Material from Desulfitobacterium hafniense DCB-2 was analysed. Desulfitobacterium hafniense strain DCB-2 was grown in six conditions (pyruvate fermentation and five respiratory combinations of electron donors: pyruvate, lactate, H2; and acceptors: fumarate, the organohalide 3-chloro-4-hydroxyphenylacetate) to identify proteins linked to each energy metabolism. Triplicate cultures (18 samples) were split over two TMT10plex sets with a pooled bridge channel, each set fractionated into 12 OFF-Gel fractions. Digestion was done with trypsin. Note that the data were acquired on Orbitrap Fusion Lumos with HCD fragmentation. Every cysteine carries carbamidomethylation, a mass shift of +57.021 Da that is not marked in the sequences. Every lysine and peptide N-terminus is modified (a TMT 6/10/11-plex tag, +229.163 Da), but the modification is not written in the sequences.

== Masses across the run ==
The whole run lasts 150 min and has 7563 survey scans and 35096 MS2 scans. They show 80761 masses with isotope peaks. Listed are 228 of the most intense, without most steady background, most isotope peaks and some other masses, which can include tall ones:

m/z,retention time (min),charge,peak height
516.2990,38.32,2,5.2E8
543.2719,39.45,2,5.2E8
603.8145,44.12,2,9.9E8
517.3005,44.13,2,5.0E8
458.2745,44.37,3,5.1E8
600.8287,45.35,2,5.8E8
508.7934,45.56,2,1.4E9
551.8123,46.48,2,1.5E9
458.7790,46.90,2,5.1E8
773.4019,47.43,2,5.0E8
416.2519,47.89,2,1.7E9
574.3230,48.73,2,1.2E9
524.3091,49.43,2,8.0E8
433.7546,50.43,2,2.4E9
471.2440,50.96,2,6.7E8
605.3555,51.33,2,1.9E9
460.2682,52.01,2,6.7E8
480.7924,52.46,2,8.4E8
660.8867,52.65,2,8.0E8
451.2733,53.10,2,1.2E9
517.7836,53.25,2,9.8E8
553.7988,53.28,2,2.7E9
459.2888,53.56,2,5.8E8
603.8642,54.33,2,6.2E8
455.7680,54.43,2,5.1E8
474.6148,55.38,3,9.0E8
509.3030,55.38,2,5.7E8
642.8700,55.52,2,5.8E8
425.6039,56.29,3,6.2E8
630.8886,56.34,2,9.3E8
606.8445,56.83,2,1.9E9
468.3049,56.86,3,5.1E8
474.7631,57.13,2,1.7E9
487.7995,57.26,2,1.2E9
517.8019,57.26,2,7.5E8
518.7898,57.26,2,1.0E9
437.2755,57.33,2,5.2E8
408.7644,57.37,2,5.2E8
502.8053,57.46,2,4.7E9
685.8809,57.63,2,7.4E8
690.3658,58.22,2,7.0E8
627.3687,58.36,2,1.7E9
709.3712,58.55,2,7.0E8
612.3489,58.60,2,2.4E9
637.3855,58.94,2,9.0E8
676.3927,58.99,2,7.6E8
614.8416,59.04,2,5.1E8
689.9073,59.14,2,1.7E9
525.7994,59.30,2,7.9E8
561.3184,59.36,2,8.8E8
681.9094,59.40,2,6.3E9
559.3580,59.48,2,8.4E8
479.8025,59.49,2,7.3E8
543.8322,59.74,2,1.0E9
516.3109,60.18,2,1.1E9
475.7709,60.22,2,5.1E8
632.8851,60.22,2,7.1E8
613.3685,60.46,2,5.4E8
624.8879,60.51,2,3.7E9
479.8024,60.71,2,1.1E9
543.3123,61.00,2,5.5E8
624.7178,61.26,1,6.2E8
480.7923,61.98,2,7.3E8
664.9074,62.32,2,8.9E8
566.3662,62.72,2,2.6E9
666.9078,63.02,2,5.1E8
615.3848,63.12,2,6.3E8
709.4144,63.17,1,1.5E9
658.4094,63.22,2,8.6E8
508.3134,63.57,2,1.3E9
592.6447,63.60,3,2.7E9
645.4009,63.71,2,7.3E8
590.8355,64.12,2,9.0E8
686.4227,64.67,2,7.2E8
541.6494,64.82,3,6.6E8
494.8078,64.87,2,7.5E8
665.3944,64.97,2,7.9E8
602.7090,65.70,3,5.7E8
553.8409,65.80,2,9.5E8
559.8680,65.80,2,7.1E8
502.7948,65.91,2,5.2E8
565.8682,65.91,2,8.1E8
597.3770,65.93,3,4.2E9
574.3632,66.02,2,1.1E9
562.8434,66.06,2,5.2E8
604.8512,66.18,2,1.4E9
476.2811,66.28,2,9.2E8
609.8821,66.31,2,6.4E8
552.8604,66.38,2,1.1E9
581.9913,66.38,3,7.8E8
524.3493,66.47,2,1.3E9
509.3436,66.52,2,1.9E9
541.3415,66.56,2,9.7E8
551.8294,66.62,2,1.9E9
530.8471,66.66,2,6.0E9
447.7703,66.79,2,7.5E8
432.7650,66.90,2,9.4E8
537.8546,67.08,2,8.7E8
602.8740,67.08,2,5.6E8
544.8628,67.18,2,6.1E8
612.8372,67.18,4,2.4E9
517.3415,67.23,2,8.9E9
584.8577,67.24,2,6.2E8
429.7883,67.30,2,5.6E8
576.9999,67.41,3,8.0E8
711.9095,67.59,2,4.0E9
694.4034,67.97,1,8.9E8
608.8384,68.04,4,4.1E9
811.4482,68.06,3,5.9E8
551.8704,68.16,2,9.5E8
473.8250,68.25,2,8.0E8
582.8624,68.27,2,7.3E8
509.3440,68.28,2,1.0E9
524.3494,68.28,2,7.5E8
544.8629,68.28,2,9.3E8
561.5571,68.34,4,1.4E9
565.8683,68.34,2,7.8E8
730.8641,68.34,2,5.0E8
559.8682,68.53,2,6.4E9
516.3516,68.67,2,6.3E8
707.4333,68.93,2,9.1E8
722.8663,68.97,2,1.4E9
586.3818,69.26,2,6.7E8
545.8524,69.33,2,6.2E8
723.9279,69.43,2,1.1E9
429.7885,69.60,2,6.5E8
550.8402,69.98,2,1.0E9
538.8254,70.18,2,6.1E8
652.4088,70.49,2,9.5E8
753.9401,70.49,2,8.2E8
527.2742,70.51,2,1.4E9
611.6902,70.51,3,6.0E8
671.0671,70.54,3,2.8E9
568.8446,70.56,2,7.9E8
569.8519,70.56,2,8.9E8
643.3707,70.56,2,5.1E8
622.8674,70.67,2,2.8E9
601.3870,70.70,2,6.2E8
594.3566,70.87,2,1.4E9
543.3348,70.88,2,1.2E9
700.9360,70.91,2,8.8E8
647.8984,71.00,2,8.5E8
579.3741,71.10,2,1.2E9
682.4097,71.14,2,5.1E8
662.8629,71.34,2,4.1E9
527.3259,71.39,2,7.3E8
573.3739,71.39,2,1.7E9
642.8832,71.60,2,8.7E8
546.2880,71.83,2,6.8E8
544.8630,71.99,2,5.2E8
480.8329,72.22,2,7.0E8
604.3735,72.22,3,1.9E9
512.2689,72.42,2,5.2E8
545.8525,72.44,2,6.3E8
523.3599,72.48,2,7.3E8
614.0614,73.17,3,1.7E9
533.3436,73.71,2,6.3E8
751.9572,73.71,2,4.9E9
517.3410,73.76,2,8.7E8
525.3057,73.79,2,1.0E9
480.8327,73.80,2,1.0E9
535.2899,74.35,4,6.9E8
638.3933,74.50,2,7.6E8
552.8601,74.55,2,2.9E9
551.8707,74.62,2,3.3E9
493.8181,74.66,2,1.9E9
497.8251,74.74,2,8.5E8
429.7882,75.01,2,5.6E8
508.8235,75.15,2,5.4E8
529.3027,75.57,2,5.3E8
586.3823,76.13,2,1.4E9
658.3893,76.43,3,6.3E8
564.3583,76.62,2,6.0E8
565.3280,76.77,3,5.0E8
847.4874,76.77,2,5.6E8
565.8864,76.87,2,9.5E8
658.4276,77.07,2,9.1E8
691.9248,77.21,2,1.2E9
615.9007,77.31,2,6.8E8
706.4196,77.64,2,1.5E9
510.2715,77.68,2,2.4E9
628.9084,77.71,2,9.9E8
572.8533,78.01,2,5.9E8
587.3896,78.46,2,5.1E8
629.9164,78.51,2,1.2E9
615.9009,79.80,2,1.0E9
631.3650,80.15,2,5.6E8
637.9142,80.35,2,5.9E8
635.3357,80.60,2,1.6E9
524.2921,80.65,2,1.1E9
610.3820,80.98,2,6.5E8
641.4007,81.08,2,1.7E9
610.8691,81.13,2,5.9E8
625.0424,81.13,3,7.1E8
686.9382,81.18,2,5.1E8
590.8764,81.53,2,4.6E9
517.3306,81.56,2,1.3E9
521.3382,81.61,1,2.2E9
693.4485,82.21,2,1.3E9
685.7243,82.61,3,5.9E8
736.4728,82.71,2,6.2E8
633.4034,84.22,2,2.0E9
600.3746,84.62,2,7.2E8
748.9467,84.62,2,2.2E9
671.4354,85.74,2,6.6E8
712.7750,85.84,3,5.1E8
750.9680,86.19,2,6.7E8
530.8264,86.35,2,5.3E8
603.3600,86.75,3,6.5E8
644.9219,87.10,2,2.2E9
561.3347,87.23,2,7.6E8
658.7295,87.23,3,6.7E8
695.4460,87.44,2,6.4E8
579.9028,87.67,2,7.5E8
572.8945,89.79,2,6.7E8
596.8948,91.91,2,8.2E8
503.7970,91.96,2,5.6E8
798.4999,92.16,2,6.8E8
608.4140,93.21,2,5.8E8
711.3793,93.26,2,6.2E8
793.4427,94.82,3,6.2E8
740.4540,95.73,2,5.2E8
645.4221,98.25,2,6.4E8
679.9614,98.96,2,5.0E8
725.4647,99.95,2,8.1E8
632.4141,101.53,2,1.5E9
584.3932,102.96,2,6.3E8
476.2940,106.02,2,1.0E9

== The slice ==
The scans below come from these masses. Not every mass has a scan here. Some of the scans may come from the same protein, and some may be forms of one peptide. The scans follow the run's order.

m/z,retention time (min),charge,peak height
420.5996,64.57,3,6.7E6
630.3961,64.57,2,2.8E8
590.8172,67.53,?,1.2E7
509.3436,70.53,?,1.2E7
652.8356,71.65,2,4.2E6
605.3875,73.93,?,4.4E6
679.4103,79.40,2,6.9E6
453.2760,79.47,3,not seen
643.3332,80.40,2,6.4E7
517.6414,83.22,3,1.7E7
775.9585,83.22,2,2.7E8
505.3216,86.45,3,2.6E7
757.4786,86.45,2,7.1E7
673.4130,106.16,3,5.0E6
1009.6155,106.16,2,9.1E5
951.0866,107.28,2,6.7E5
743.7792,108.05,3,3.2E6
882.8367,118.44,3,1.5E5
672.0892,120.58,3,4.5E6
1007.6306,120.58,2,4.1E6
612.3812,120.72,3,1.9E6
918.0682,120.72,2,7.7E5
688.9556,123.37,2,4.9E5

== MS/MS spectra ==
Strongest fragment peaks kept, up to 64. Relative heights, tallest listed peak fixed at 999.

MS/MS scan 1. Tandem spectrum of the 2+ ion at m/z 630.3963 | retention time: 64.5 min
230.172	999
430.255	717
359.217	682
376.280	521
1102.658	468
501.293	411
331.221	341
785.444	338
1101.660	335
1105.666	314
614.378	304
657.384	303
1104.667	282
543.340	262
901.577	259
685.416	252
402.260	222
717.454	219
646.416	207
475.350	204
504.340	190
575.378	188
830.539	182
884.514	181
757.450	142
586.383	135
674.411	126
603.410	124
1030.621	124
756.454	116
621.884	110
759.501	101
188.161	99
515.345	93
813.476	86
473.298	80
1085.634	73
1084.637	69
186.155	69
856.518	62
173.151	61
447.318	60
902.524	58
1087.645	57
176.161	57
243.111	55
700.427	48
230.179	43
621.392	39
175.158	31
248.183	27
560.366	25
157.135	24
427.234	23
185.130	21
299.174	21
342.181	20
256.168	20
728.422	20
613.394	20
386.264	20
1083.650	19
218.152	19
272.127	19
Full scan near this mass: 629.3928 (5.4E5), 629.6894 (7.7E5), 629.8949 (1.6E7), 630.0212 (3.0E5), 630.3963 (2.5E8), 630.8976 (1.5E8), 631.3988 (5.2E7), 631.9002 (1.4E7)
Matches:
1) EAALAAGAK - almost certain
Protein: Cell shape-determining protein MreB (mreB, B8FVF4)
Fragment assignments:
internal AL-CO	157.14
internal AL	185.13
intact tag	230.17
internal AAL	256.17
a1	331.22
b1	359.22
y1	376.28
a2	402.26
b2	430.26
y2	447.32
a3	473.30
b3	501.29
y3	504.34
y4	575.38
a4	586.38
b4	614.38
precursor-H2O++	621.39
precursor-NH3++	621.88
y5	646.42
b5	685.42
b6	756.45
y6	759.50
b7	813.48
y7	830.54
a8	856.52
b8	884.51
y8	901.58

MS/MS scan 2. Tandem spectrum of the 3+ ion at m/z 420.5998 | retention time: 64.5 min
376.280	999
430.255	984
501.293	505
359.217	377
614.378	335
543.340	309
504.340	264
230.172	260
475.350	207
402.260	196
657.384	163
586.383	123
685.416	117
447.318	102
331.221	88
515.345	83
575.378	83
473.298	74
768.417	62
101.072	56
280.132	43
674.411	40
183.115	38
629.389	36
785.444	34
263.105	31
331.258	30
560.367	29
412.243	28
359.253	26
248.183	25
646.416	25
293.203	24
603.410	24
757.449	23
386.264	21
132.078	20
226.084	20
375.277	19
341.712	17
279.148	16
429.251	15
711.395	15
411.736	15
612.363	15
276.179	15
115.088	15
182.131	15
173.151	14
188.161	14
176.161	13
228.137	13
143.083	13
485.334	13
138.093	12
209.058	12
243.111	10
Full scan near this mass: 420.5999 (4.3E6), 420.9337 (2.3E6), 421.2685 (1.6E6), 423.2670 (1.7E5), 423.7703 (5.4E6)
The same neutral mass as scan 1, in a different charge state and at about the same time. The peaks in common include that scan's b3, b4, b5, y1, y2, y3, y4 and y5.
Matches:
1) EAALAAGAK - highly likely
2) EALNQVK - less likely
More than one sequence is compatible with the scan.
Protein: Cell shape-determining protein MreB (mreB, B8FVF4)
Fragment assignments (best match):
internal AA-CO	115.09
internal AA	143.08
intact tag	230.17
a1	331.22
b1	359.22
y1-NH3	359.25
y1	376.28
a2	402.26
b2-H2O	412.24
b2	430.26
y2	447.32
a3	473.30
b3	501.29
y3	504.34
y4	575.38
a4	586.38
b4	614.38
y5-NH3	629.39
y5	646.42
b5	685.42

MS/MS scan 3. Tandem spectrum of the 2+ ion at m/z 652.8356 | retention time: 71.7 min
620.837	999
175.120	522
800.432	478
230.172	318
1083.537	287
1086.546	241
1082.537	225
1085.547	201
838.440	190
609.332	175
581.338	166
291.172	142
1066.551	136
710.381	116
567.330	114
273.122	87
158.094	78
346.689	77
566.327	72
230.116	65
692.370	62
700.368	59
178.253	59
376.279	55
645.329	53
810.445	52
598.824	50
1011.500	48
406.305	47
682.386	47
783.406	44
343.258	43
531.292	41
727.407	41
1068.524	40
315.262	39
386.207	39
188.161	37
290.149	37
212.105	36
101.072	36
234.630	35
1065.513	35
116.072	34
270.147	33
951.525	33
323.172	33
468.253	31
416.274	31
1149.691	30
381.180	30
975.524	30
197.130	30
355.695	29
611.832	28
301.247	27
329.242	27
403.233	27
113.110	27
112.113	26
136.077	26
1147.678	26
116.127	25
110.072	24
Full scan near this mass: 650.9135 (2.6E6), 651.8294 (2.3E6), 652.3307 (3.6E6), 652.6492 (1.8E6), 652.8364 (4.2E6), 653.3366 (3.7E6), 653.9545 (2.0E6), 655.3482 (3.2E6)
Matches: none found

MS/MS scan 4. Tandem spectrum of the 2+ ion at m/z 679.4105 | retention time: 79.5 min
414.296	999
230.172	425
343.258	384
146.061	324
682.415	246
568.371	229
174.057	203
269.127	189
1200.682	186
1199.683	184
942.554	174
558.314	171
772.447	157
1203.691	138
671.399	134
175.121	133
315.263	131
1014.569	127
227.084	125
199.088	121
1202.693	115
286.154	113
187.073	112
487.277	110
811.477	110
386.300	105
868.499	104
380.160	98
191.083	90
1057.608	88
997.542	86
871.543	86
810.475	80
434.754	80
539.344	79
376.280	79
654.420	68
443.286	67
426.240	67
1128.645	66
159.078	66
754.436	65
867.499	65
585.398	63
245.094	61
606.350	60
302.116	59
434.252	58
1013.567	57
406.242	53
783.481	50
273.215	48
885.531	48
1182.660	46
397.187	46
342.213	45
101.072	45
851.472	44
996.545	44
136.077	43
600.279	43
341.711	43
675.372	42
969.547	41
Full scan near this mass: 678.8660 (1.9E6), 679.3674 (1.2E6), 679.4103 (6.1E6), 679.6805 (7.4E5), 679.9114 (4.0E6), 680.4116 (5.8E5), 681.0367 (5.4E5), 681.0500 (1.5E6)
Matches:
1) AGEAITLGIQR - almost certain
Protein: Glycerate kinase (Dhaf_3291, B8G2F9)
Fragment assignments:
immonium Q	101.07
y1	175.12
intact tag	230.17
a1	273.22
y2-NH3	286.15
b3	487.28
b4	558.31
b5	671.40
b6-H2O	754.44
b6	772.45
y7-NH3	783.48
y8	871.54
b7	885.53
b8	942.55
y10	1057.61

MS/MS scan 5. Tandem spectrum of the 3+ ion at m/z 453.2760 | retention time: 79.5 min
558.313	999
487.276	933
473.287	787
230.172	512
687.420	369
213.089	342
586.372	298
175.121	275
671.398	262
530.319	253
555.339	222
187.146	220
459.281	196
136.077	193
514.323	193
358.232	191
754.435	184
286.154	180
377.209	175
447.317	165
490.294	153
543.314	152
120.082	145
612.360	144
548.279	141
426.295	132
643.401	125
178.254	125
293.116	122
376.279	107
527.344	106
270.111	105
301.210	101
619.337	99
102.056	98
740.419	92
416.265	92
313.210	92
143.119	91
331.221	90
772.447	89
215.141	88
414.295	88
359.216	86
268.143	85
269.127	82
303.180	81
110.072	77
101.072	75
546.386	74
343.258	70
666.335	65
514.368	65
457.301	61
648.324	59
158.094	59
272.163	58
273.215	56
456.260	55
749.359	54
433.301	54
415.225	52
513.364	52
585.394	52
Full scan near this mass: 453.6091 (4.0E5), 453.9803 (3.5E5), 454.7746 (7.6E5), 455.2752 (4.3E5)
Same neutral mass as scan 4, in a different charge state and at about the same time. Recurring here: that scan's b3, b4, b5, b6 and y1.
Matches:
1) AGEAITLGIQR - almost certain
Protein: Glycerate kinase (Dhaf_3291, B8G2F9)
Fragment assignments:
immonium Q	101.07
immonium E	102.06
y1-NH3	158.09
y1	175.12
internal IT-CO	187.15
internal IT	215.14
intact tag	230.17
internal TLG	272.16
a1	273.22
y2-NH3	286.15
b1	301.21
y2	303.18
b2	358.23
internal EAIT	415.23
y3	416.27
y4-NH3	456.26
a3	459.28
y4	473.29
b3	487.28
a4	530.32
b4	558.31
y5	586.37
a5	643.40
b5	671.40
y6	687.42
b6-H2O	754.44
b6	772.45

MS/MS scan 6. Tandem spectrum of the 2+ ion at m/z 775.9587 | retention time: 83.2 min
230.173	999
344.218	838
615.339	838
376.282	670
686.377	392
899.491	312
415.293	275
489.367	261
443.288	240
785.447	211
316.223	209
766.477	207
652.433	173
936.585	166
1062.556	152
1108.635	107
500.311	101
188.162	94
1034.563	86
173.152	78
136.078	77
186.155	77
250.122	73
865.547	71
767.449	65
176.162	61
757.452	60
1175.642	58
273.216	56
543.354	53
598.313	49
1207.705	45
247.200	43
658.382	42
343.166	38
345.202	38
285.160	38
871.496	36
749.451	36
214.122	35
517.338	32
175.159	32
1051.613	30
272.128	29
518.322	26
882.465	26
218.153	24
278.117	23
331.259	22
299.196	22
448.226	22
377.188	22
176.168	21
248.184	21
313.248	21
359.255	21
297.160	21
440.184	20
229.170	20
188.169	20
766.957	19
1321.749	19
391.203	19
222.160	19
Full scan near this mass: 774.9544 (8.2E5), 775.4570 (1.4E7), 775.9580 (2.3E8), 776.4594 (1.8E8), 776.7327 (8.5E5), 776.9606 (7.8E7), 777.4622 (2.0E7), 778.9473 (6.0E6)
Matches:
1) NVGDAVNYIK - almost certain
Protein: Acyl carrier protein (acpP, B8FRS2)
Fragment assignments:
immonium Y	136.08
internal VN	214.12
intact tag	230.17
internal NY-CO	250.12
internal VGD	272.13
internal NY	278.12
internal AVN	285.16
a1	316.22
internal VGDA	343.17
b1	344.22
y1-NH3	359.26
y1	376.28
internal VNY	377.19
internal NYI	391.20
a2	415.29
b2	443.29
internal AVNY	448.23
y2	489.37
b3	500.31
b4-NH3	598.31
b4	615.34
y3	652.43
a5	658.38
b5	686.38
y4-NH3	749.45
a6	757.45
y4	766.48
precursor-H2O++	766.96
precursor-NH3++	767.45
b6	785.45
y5	865.55
a7	871.50
b7-NH3	882.47
b7	899.49
y6	936.59
a8	1034.56
y7	1051.61
b8	1062.56
y8	1108.64
b9	1175.64
y9	1207.71

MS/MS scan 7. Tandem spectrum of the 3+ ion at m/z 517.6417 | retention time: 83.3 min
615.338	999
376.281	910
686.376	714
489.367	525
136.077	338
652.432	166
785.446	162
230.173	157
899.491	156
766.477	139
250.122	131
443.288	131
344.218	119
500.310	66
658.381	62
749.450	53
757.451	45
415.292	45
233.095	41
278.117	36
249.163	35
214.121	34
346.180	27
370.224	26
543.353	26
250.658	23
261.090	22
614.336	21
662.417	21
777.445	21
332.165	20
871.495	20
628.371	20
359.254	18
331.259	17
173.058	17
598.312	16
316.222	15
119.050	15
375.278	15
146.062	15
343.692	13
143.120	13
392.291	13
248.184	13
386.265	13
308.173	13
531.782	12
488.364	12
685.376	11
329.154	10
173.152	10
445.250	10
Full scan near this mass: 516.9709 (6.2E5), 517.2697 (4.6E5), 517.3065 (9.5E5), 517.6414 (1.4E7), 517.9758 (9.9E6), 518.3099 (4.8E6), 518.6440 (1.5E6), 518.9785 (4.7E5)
The same neutral mass as scan 6, in a different charge state and at about the same time. Recurring here: scan 6's b4, b5, b6, b7, y1, y2, y3 and y4.
Matches:
1) NVGDAVNYIK - almost certain
Protein: Acyl carrier protein (acpP, B8FRS2)
Fragment assignments:
immonium Y	136.08
internal GD	173.06
internal VN	214.12
intact tag	230.17
internal NY-CO	250.12
internal NY	278.12
a1	316.22
b1	344.22
y1-NH3	359.25
y1	376.28
a2	415.29
b2	443.29
y2	489.37
b3	500.31
b4-NH3	598.31
b4	615.34
y3	652.43
a5	658.38
b5	686.38
y4-NH3	749.45
a6	757.45
y4	766.48
b6	785.45
a7	871.50
b7	899.49

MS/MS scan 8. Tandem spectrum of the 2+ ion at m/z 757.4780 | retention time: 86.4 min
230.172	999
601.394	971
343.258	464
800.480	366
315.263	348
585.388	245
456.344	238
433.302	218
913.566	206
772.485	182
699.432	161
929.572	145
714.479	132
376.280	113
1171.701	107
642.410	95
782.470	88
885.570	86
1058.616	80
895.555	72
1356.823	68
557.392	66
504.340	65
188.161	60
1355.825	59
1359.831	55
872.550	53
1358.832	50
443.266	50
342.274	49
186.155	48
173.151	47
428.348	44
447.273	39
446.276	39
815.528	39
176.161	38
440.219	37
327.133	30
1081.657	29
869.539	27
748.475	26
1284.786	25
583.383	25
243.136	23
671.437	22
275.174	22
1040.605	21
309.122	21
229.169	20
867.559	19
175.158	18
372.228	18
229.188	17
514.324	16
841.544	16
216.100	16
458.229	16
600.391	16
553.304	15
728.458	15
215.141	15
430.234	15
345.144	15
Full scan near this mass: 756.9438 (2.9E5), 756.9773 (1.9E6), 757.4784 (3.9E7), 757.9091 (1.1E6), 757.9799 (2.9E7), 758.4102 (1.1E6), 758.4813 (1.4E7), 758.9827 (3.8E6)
Matches:
1) ILEGGTLPAGK - almost certain
Protein: CheC domain protein (Dhaf_2263, B8FST3)
Fragment assignments:
internal TL	215.14
internal GGT	216.10
intact tag	230.17
internal LE	243.14
a1	315.26
b1	343.26
internal EGGT	345.14
y1	376.28
a2	428.35
y2	433.30
b2	456.34
y3	504.34
a3	557.39
y4-H2O	583.38
b3	585.39
y4	601.39
b4	642.41
a5	671.44
b5	699.43
y5	714.48
precursor-H2O++	748.48
a6	772.49
b6-H2O	782.47
b6	800.48
y6	815.53
y7	872.55
a7	885.57
b7-H2O	895.56
b7	913.57
y8	929.57
y9-H2O	1040.61
y9	1058.62
b9	1081.66
y10	1171.70

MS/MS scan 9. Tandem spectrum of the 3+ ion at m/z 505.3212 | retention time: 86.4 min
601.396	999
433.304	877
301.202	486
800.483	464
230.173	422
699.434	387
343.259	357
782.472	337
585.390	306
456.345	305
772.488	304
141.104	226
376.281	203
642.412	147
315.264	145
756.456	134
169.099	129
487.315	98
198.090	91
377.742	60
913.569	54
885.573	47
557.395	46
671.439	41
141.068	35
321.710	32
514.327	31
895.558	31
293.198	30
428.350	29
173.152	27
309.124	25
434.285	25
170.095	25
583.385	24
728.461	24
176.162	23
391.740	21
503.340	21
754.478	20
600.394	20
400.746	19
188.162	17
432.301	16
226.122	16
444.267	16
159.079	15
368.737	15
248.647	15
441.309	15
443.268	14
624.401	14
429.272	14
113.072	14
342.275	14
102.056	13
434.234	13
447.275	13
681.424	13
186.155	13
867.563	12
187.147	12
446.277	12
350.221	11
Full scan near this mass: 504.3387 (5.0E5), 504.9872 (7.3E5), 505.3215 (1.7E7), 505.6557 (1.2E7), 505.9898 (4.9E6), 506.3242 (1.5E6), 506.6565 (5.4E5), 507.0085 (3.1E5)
The same neutral mass as scan 8, in a different charge state and at about the same time. Recurring here: that scan's b3, b4, b5, b6, b7, y1, y2 and y4.
Matches:
1) ILEGGTLPAGK - almost certain
Protein: CheC domain protein (Dhaf_2263, B8FST3)
Fragment assignments:
immonium E	102.06
internal GT-H2O	141.07
internal PA-CO	141.10
internal GT	159.08
internal PA	169.10
internal PAG	226.12
intact tag	230.17
y4++	301.20
a1	315.26
b1	343.26
y1	376.28
a2	428.35
y2	433.30
b2	456.35
y3-NH3	487.32
a3	557.40
y4-H2O	583.39
b3	585.39
y4	601.40
b4-H2O	624.40
b4	642.41
a5	671.44
b5-H2O	681.42
b5	699.43
a6	772.49
b6-H2O	782.47
b6	800.48
a7	885.57
b7-H2O	895.56
b7	913.57

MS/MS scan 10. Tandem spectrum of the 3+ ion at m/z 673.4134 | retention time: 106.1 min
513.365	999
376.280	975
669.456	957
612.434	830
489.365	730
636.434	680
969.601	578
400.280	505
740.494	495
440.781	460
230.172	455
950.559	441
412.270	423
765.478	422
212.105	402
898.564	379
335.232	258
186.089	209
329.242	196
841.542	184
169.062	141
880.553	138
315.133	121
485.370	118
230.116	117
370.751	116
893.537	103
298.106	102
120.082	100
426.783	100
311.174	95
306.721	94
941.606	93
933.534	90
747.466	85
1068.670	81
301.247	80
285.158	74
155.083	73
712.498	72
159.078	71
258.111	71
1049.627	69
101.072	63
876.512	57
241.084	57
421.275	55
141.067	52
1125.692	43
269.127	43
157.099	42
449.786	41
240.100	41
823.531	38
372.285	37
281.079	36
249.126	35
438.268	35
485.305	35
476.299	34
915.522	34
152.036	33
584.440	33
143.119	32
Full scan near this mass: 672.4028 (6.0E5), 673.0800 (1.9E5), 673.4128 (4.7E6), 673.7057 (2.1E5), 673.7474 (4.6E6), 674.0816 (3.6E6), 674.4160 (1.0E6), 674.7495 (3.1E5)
Matches:
1) VAIVGATGAVGQEFLK - almost certain
Protein: Aspartate-semialdehyde dehydrogenase (asd, B8FQZ0)
Fragment assignments:
immonium Q	101.07
immonium F	120.08
internal TG-H2O	141.07
internal VG	157.10
internal TG	159.08
internal GQ	186.09
internal GAT-H2O	212.11
internal GAT	230.12
intact tag	230.17
internal QE-H2O	240.10
internal QE	258.11
internal VGQ	285.16
a1	301.25
internal GQE	315.13
b1	329.24
a2	372.29
y1	376.28
b2	400.28
y5-H2O++	438.27
a3	485.37
y2	489.37
b3	513.37
a4	584.44
b4	612.43
y3	636.43
b5	669.46
a6	712.50
b6	740.49
y4-H2O	747.47
y4	765.48
b7-H2O	823.53
b7	841.54
y5-NH3	876.51
b8-H2O	880.55
y5	893.54
b8	898.56
y6-NH3	933.53
a9	941.61
y6	950.56
b9	969.60
y7	1049.63
b10	1068.67
b11	1125.69

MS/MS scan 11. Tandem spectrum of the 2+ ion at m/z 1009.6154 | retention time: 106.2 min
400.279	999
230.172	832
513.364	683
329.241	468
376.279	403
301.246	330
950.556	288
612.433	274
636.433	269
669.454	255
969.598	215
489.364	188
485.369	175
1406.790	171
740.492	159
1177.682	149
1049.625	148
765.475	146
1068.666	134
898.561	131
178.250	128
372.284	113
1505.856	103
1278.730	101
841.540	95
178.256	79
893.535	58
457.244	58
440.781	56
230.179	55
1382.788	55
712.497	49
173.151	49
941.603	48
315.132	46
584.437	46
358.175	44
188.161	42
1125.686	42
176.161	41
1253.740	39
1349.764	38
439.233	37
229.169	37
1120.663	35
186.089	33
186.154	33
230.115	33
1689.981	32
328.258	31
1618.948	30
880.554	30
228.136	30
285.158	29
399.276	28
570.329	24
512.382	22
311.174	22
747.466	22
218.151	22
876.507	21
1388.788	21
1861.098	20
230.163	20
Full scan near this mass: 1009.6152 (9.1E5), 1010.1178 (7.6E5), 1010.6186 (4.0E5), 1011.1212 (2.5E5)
The same neutral mass as scan 10, at another charge and at about the same time. The peaks in common include that scan's b11, y1, y2, y3, y4, y5, y6 and y7.
Matches:
1) VAIVGATGAVGQEFLK - almost certain
Protein: Aspartate-semialdehyde dehydrogenase (asd, B8FQZ0)
Fragment assignments:
internal GQ	186.09
internal VGA	228.14
internal GAT	230.12
intact tag	230.17
internal VGQ	285.16
a1	301.25
internal GQE	315.13
b1	329.24
a2	372.28
y1	376.28
b2	400.28
a3	485.37
y2	489.36
b3	513.36
a4	584.44
b4	612.43
y3	636.43
b5	669.45
a6	712.50
b6	740.49
y4-H2O	747.47
y4	765.48
b7	841.54
y5-NH3	876.51
b8-H2O	880.55
y5	893.54
b8	898.56
a9	941.60
y6	950.56
b9	969.60
y7	1049.63
b10	1068.67
y8	1120.66
b11	1125.69
y9	1177.68
b12	1253.74
y10	1278.73
y11	1349.76
b13	1382.79
y12-H2O	1388.79
y12	1406.79
y13	1505.86
y14	1618.95
y15	1689.98

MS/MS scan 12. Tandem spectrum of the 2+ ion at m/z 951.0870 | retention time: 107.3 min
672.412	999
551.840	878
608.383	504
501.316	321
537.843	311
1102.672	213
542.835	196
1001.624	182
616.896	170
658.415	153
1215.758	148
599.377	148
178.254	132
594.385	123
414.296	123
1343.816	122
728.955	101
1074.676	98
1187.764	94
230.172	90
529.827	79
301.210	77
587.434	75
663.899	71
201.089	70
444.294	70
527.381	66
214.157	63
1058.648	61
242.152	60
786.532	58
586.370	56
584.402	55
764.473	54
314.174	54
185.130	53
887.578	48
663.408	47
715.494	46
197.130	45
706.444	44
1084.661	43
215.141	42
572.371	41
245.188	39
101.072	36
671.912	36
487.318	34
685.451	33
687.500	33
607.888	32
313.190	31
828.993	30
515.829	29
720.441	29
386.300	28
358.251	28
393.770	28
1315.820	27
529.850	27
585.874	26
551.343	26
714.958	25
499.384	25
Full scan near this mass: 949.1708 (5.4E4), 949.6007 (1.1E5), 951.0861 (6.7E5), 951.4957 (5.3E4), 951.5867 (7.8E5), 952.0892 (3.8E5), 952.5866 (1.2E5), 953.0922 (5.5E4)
Matches:
1) KGAATNTIQIAELL - almost certain
Protein: Aspartate-semialdehyde dehydrogenase (asd, B8FQZ0)
Fragment assignments:
immonium Q	101.07
internal IA	185.13
internal TI-H2O	197.13
internal AE	201.09
internal IQ-CO	214.16
internal TI	215.14
intact tag	230.17
internal IQ	242.15
y2	245.19
internal QIA	313.19
internal IAE	314.17
b7-H2O++	542.84
b7++	551.84
b1	587.43
b8-H2O++	599.38
b8++	608.38
b9-H2O++	663.41
b9-NH3++	663.90
b9++	672.41
a3	687.50
b3	715.49
b10-NH3++	720.44
b10++	728.96
b11++	764.47
b4	786.53
b12++	828.99
b5	887.58
b6	1001.62
a7	1074.68
b7-H2O	1084.66
b7	1102.67
a8	1187.76
b8	1215.76
a9	1315.82
b9	1343.82

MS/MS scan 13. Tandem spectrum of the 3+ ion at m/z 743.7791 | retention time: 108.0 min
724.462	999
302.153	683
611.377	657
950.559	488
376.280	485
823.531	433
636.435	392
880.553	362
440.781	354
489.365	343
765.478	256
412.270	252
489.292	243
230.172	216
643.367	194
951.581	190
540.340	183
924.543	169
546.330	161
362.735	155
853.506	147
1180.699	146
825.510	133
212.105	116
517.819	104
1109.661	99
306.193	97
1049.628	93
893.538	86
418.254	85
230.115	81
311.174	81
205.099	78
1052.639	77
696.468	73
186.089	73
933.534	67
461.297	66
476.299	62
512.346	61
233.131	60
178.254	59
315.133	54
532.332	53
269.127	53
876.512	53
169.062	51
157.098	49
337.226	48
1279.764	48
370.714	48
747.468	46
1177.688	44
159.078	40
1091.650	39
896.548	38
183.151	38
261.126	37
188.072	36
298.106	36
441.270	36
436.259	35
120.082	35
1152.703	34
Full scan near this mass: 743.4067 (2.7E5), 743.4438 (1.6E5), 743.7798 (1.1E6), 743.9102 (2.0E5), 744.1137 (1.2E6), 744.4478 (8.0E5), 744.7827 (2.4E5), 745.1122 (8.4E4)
Compared with scan 10, this peptide measures about 211.10 Da heavier. The peaks in common include scan 10's y1, y2, y3, y4, y5, y6 and y7. Moved by the same mass: that scan's b1 to 540.34 (b3 here), b2 to 611.38 (b4 here), b3 to 724.46 (b5 here), b4 to 823.53 (b6 here), b5 to 880.55 (b7 here).
Matches:
1) PNVAIVGATGAVGQEFLK - almost certain
Protein: Aspartate-semialdehyde dehydrogenase (asd, B8FQZ0)
Fragment assignments:
immonium F	120.08
internal VG	157.10
internal TG	159.08
internal GQ	186.09
internal GAT-H2O	212.11
internal GAT	230.12
intact tag	230.17
internal GQE	315.13
y1	376.28
b2	441.27
y2	489.37
a3	512.35
b3	540.34
b4	611.38
y3	636.44
a5	696.47
b5	724.46
y4-H2O	747.47
y4	765.48
b6	823.53
y5-NH3	876.51
b7	880.55
y5	893.54
y6-NH3	933.53
y6	950.56
y7	1049.63
b9	1052.64
b10-H2O	1091.65
b10	1109.66
a11	1152.70
y9	1177.69
b11	1180.70
b12	1279.76

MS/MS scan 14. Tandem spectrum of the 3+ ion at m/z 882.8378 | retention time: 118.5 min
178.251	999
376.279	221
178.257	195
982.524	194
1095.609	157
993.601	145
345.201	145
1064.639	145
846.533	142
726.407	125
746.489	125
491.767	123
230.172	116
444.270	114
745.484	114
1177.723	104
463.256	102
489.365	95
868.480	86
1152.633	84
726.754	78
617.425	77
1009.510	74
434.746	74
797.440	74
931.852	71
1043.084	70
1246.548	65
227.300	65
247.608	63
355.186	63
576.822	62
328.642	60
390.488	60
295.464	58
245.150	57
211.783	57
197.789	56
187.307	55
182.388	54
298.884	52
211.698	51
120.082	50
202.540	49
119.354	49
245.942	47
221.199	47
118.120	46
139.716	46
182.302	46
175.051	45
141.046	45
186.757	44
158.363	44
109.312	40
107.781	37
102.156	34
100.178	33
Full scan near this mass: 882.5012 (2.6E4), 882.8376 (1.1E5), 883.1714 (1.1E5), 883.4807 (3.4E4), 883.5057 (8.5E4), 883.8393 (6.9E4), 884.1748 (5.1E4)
Matches:
1) DVPGAGAAGGLGM[+15.9949]GLLAFTGAQLK - almost certain
Protein: Glycerate kinase (Dhaf_3291, B8G2F9)
Fragment assignments:
immonium F	120.08
intact tag	230.17
b1	345.20
y1	376.28
b2	444.27
y2	489.37
y3	617.43
b6	726.41
y5	745.48
b7	797.44
y6	846.53
b8	868.48
b10	982.52
y7	993.60
y8	1064.64
b11	1095.61
b12	1152.63
y9	1177.72

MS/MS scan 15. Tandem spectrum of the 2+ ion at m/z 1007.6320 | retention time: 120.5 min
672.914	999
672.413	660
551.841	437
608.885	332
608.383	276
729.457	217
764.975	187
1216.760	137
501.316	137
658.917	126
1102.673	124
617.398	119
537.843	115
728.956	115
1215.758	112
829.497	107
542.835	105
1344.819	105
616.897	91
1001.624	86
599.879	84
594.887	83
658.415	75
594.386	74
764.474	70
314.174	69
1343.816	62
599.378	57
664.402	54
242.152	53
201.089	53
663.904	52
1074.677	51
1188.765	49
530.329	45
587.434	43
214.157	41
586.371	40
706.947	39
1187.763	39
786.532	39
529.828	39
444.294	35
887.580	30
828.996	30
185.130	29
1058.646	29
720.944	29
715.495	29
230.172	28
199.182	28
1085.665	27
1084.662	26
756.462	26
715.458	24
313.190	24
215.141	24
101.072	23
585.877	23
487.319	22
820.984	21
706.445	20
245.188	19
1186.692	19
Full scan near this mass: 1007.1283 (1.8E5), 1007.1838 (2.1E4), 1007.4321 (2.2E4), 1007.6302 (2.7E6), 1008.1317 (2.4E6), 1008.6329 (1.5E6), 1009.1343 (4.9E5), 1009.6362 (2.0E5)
Against scan 12, this peptide measures about 113.09 Da heavier. The peaks in common include that scan's b8, b8++, b9, b9++, b10++, b11++, b12++ and y2.
Matches:
1) KGAATNTIQIAELLL - almost certain
Protein: Aspartate-semialdehyde dehydrogenase (asd, B8FQZ0)
Fragment assignments:
immonium Q	101.07
intact tag	230.17
y2	245.19
internal QIA	313.19
internal IAE	314.17
y4	487.32
b7-H2O++	542.84
b7++	551.84
b1	587.43
b8-H2O++	599.38
b8-H2O++ isotope	599.88
b8++	608.38
b8++ isotope	608.89
b9-NH3++	663.90
b9-NH3++ isotope	664.40
b9++	672.41
b9++ isotope	672.91
b3	715.50
b10++	728.96
b11++	764.47
b4	786.53
b12++	829.00
b5	887.58
b6	1001.62
a7	1074.68
b7-H2O	1084.66
b7-H2O isotope	1085.67
b7	1102.67
a8	1187.76
a8 isotope	1188.77
b8	1215.76
b8 isotope	1216.76
b9	1343.82

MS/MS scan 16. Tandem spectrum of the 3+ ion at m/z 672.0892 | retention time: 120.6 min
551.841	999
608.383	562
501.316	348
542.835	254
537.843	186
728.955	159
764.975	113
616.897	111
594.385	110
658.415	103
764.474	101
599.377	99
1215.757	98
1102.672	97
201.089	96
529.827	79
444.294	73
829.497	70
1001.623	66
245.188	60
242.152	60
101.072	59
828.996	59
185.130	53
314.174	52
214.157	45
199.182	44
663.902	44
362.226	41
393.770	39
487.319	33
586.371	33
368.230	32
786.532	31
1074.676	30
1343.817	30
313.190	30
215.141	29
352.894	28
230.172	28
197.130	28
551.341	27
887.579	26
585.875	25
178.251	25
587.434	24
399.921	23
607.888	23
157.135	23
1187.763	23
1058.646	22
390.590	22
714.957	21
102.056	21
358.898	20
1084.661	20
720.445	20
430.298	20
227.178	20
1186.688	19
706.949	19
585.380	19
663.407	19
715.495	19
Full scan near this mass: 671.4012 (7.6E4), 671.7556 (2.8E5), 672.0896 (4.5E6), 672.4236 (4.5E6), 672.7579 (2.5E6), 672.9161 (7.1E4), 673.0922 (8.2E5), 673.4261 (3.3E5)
The same neutral mass as scan 15, at another charge and at about the same time. The peaks in common include that scan's b8, b8++, b9, b10++, b11++, b12++, y2 and y4.
Matches:
1) KGAATNTIQIAELLL - almost certain
Protein: Aspartate-semialdehyde dehydrogenase (asd, B8FQZ0)
Fragment assignments:
immonium Q	101.07
immonium E	102.06
internal IA-CO	157.14
internal IA	185.13
internal TI-H2O	197.13
internal AE	201.09
internal IQ-CO	214.16
internal TI	215.14
y2-H2O	227.18
intact tag	230.17
internal IQ	242.15
y2	245.19
internal QIA	313.19
internal IAE	314.17
b4++	393.77
b5++	444.29
y4	487.32
b6++	501.32
b7-H2O++	542.84
b7++	551.84
b1	587.43
b8-H2O++	599.38
b8++	608.38
b9-H2O++	663.41
b9-NH3++	663.90
b3	715.50
b10-NH3++	720.45
b10++	728.96
b11++	764.47
b11++ isotope	764.98
b4	786.53
b12++	829.00
b12++ isotope	829.50
b5	887.58
b6	1001.62
a7	1074.68
b7-H2O	1084.66
b7	1102.67
a8	1187.76
b8	1215.76
b9	1343.82

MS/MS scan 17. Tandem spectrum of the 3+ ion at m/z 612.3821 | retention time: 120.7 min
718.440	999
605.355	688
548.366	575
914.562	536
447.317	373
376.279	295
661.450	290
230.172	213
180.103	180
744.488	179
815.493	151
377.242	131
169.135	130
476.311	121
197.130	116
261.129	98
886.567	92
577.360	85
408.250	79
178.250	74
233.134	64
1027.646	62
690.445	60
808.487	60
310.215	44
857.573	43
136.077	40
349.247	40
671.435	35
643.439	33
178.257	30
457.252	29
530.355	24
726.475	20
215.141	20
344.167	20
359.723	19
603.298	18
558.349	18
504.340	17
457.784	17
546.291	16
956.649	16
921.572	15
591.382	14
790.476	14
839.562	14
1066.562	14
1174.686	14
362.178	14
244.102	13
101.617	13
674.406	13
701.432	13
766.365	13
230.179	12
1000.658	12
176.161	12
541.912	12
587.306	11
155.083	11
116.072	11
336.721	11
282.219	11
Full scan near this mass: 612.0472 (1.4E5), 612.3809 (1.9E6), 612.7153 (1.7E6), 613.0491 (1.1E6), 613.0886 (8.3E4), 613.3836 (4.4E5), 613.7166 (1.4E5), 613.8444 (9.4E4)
Matches:
1) FVELPVIM[+15.9949]LTAK - almost certain
Protein: Stage 0 sporulation protein A homolog (Dhaf_4050, B8FT44)
Fragment assignments:
internal PV-CO	169.14
internal PV	197.13
internal LT	215.14
intact tag	230.17
internal IM[+15.9949]-CO	233.13
internal IM[+15.9949]	261.13
internal LPV	310.22
internal M[+15.9949]LT-H2O	344.17
a1	349.25
internal M[+15.9949]LT	362.18
y1	376.28
b1	377.24
y2	447.32
internal PVIM[+15.9949]	457.25
b2	476.31
y3-H2O	530.36
y3	548.37
a3	577.36
b3	605.36
y4-H2O	643.44
y4	661.45
a4	690.45
b4	718.44
y5-CH4SO	744.49
y5-H2O	790.48
y5	808.49
b5	815.49
y6-CH4SO	857.57
a6	886.57
b6	914.56
y6	921.57
y7-CH4SO	956.65
b7	1027.65
b8	1174.69

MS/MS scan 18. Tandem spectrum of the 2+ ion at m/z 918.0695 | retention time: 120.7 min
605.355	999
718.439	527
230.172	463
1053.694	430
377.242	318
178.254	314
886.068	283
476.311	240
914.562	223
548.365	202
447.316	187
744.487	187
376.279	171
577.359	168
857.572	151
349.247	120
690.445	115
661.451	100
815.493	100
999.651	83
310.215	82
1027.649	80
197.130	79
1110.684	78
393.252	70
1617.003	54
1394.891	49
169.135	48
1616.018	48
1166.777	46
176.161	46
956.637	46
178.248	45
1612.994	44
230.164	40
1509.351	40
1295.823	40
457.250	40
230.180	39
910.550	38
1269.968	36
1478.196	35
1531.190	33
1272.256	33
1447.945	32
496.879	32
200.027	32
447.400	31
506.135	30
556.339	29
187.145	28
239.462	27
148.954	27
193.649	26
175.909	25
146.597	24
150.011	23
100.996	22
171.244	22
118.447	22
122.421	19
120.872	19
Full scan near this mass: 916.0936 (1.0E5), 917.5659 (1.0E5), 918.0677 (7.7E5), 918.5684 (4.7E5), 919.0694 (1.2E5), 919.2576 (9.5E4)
The same neutral mass as scan 17, in a different charge state and at about the same time. The peaks in common include that scan's b4, b5, b6, b7, y1, y2, y3 and y4.
Matches:
1) FVELPVIM[+15.9949]LTAK - almost certain
Protein: Stage 0 sporulation protein A homolog (Dhaf_4050, B8FT44)
Fragment assignments:
internal PV-CO	169.14
internal PV	197.13
intact tag	230.17
internal LPV	310.22
a1	349.25
y1	376.28
b1	377.24
y2	447.32
internal PVIM[+15.9949]	457.25
b2	476.31
y3	548.37
a3	577.36
b3	605.36
y4	661.45
a4	690.45
b4	718.44
y5-CH4SO	744.49
b5	815.49
y6-CH4SO	857.57
precursor-CH4SO++	886.07
b6	914.56
y7-CH4SO	956.64
a7	999.65
b7	1027.65
y8-CH4SO	1053.69
b8-CH4SO	1110.68
y9-CH4SO	1166.78
y10-CH4SO	1295.82
y11-CH4SO	1394.89

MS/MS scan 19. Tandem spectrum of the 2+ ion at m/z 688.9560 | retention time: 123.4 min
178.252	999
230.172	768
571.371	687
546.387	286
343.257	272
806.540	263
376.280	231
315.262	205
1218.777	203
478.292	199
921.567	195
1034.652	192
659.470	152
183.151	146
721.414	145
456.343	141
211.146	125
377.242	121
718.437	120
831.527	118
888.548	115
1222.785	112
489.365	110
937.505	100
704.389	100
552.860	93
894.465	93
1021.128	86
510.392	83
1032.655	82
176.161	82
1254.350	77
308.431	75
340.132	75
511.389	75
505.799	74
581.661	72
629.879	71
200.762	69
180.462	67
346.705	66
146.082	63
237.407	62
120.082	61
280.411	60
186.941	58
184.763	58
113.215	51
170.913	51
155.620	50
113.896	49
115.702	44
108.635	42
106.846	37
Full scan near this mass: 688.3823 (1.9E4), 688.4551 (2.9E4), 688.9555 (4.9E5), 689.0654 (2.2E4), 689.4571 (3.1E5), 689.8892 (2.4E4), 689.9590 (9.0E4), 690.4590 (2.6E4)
Matches:
1) ILDFLGIK - almost certain
Protein: Nitroreductase (Dhaf_1845, B8FQJ6)
Fragment assignments:
immonium F	120.08
intact tag	230.17
a1	315.26
b1	343.26
y1	376.28
b2	456.34
y2	489.37
y3	546.39
b3	571.37
y4	659.47
b4	718.44
y5	806.54
b5	831.53
b6	888.55
y6	921.57
y7	1034.65

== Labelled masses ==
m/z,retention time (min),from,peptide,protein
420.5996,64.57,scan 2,EAALAAGAK,mreB
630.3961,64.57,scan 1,EAALAAGAK,mreB
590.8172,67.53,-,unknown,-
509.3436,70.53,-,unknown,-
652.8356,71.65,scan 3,unknown,-
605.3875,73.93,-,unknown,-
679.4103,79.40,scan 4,AGEAITLGIQR,Glycerate kinase (B8G2F9)
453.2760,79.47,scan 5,AGEAITLGIQR,Glycerate kinase (B8G2F9)
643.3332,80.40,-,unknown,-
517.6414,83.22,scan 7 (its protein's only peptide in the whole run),NVGDAVNYIK,acpP (rests on one peptide)
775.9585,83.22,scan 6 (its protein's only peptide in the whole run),NVGDAVNYIK,acpP (rests on one peptide)
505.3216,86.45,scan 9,ILEGGTLPAGK,CheC domain protein (B8FST3)
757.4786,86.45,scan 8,ILEGGTLPAGK,CheC domain protein (B8FST3)
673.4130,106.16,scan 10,VAIVGATGAVGQEFLK,asd
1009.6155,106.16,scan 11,VAIVGATGAVGQEFLK,asd
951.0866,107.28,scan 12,KGAATNTIQIAELL,asd
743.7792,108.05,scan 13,PNVAIVGATGAVGQEFLK,asd
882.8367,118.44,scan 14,DVPGAGAAGGLGM[+15.9949]GLLAFTGAQLK,Glycerate kinase (B8G2F9)
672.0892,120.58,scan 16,KGAATNTIQIAELLL,asd
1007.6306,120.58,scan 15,KGAATNTIQIAELLL,asd
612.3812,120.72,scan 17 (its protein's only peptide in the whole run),FVELPVIM[+15.9949]LTAK,Stage 0 sporulation protein A homolog (B8FT44) (rests on one peptide)
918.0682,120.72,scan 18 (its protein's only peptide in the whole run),FVELPVIM[+15.9949]LTAK,Stage 0 sporulation protein A homolog (B8FT44) (rests on one peptide)
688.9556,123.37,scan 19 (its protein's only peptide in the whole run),ILDFLGIK,Nitroreductase (B8FQJ6) (rests on one peptide)

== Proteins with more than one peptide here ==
- Scans 4, 5 and 14: 2 peptides of Glycerate kinase (Dhaf_3291, B8G2F9). These scans cover residues 19-29 and 242-265 of its 380 residues.
- Scans 10, 11, 12, 13, 15 and 16: 4 peptides of Aspartate-semialdehyde dehydrogenase (asd, B8FQZ0). These scans cover residues 2-19 and 315-329 of its 329 residues.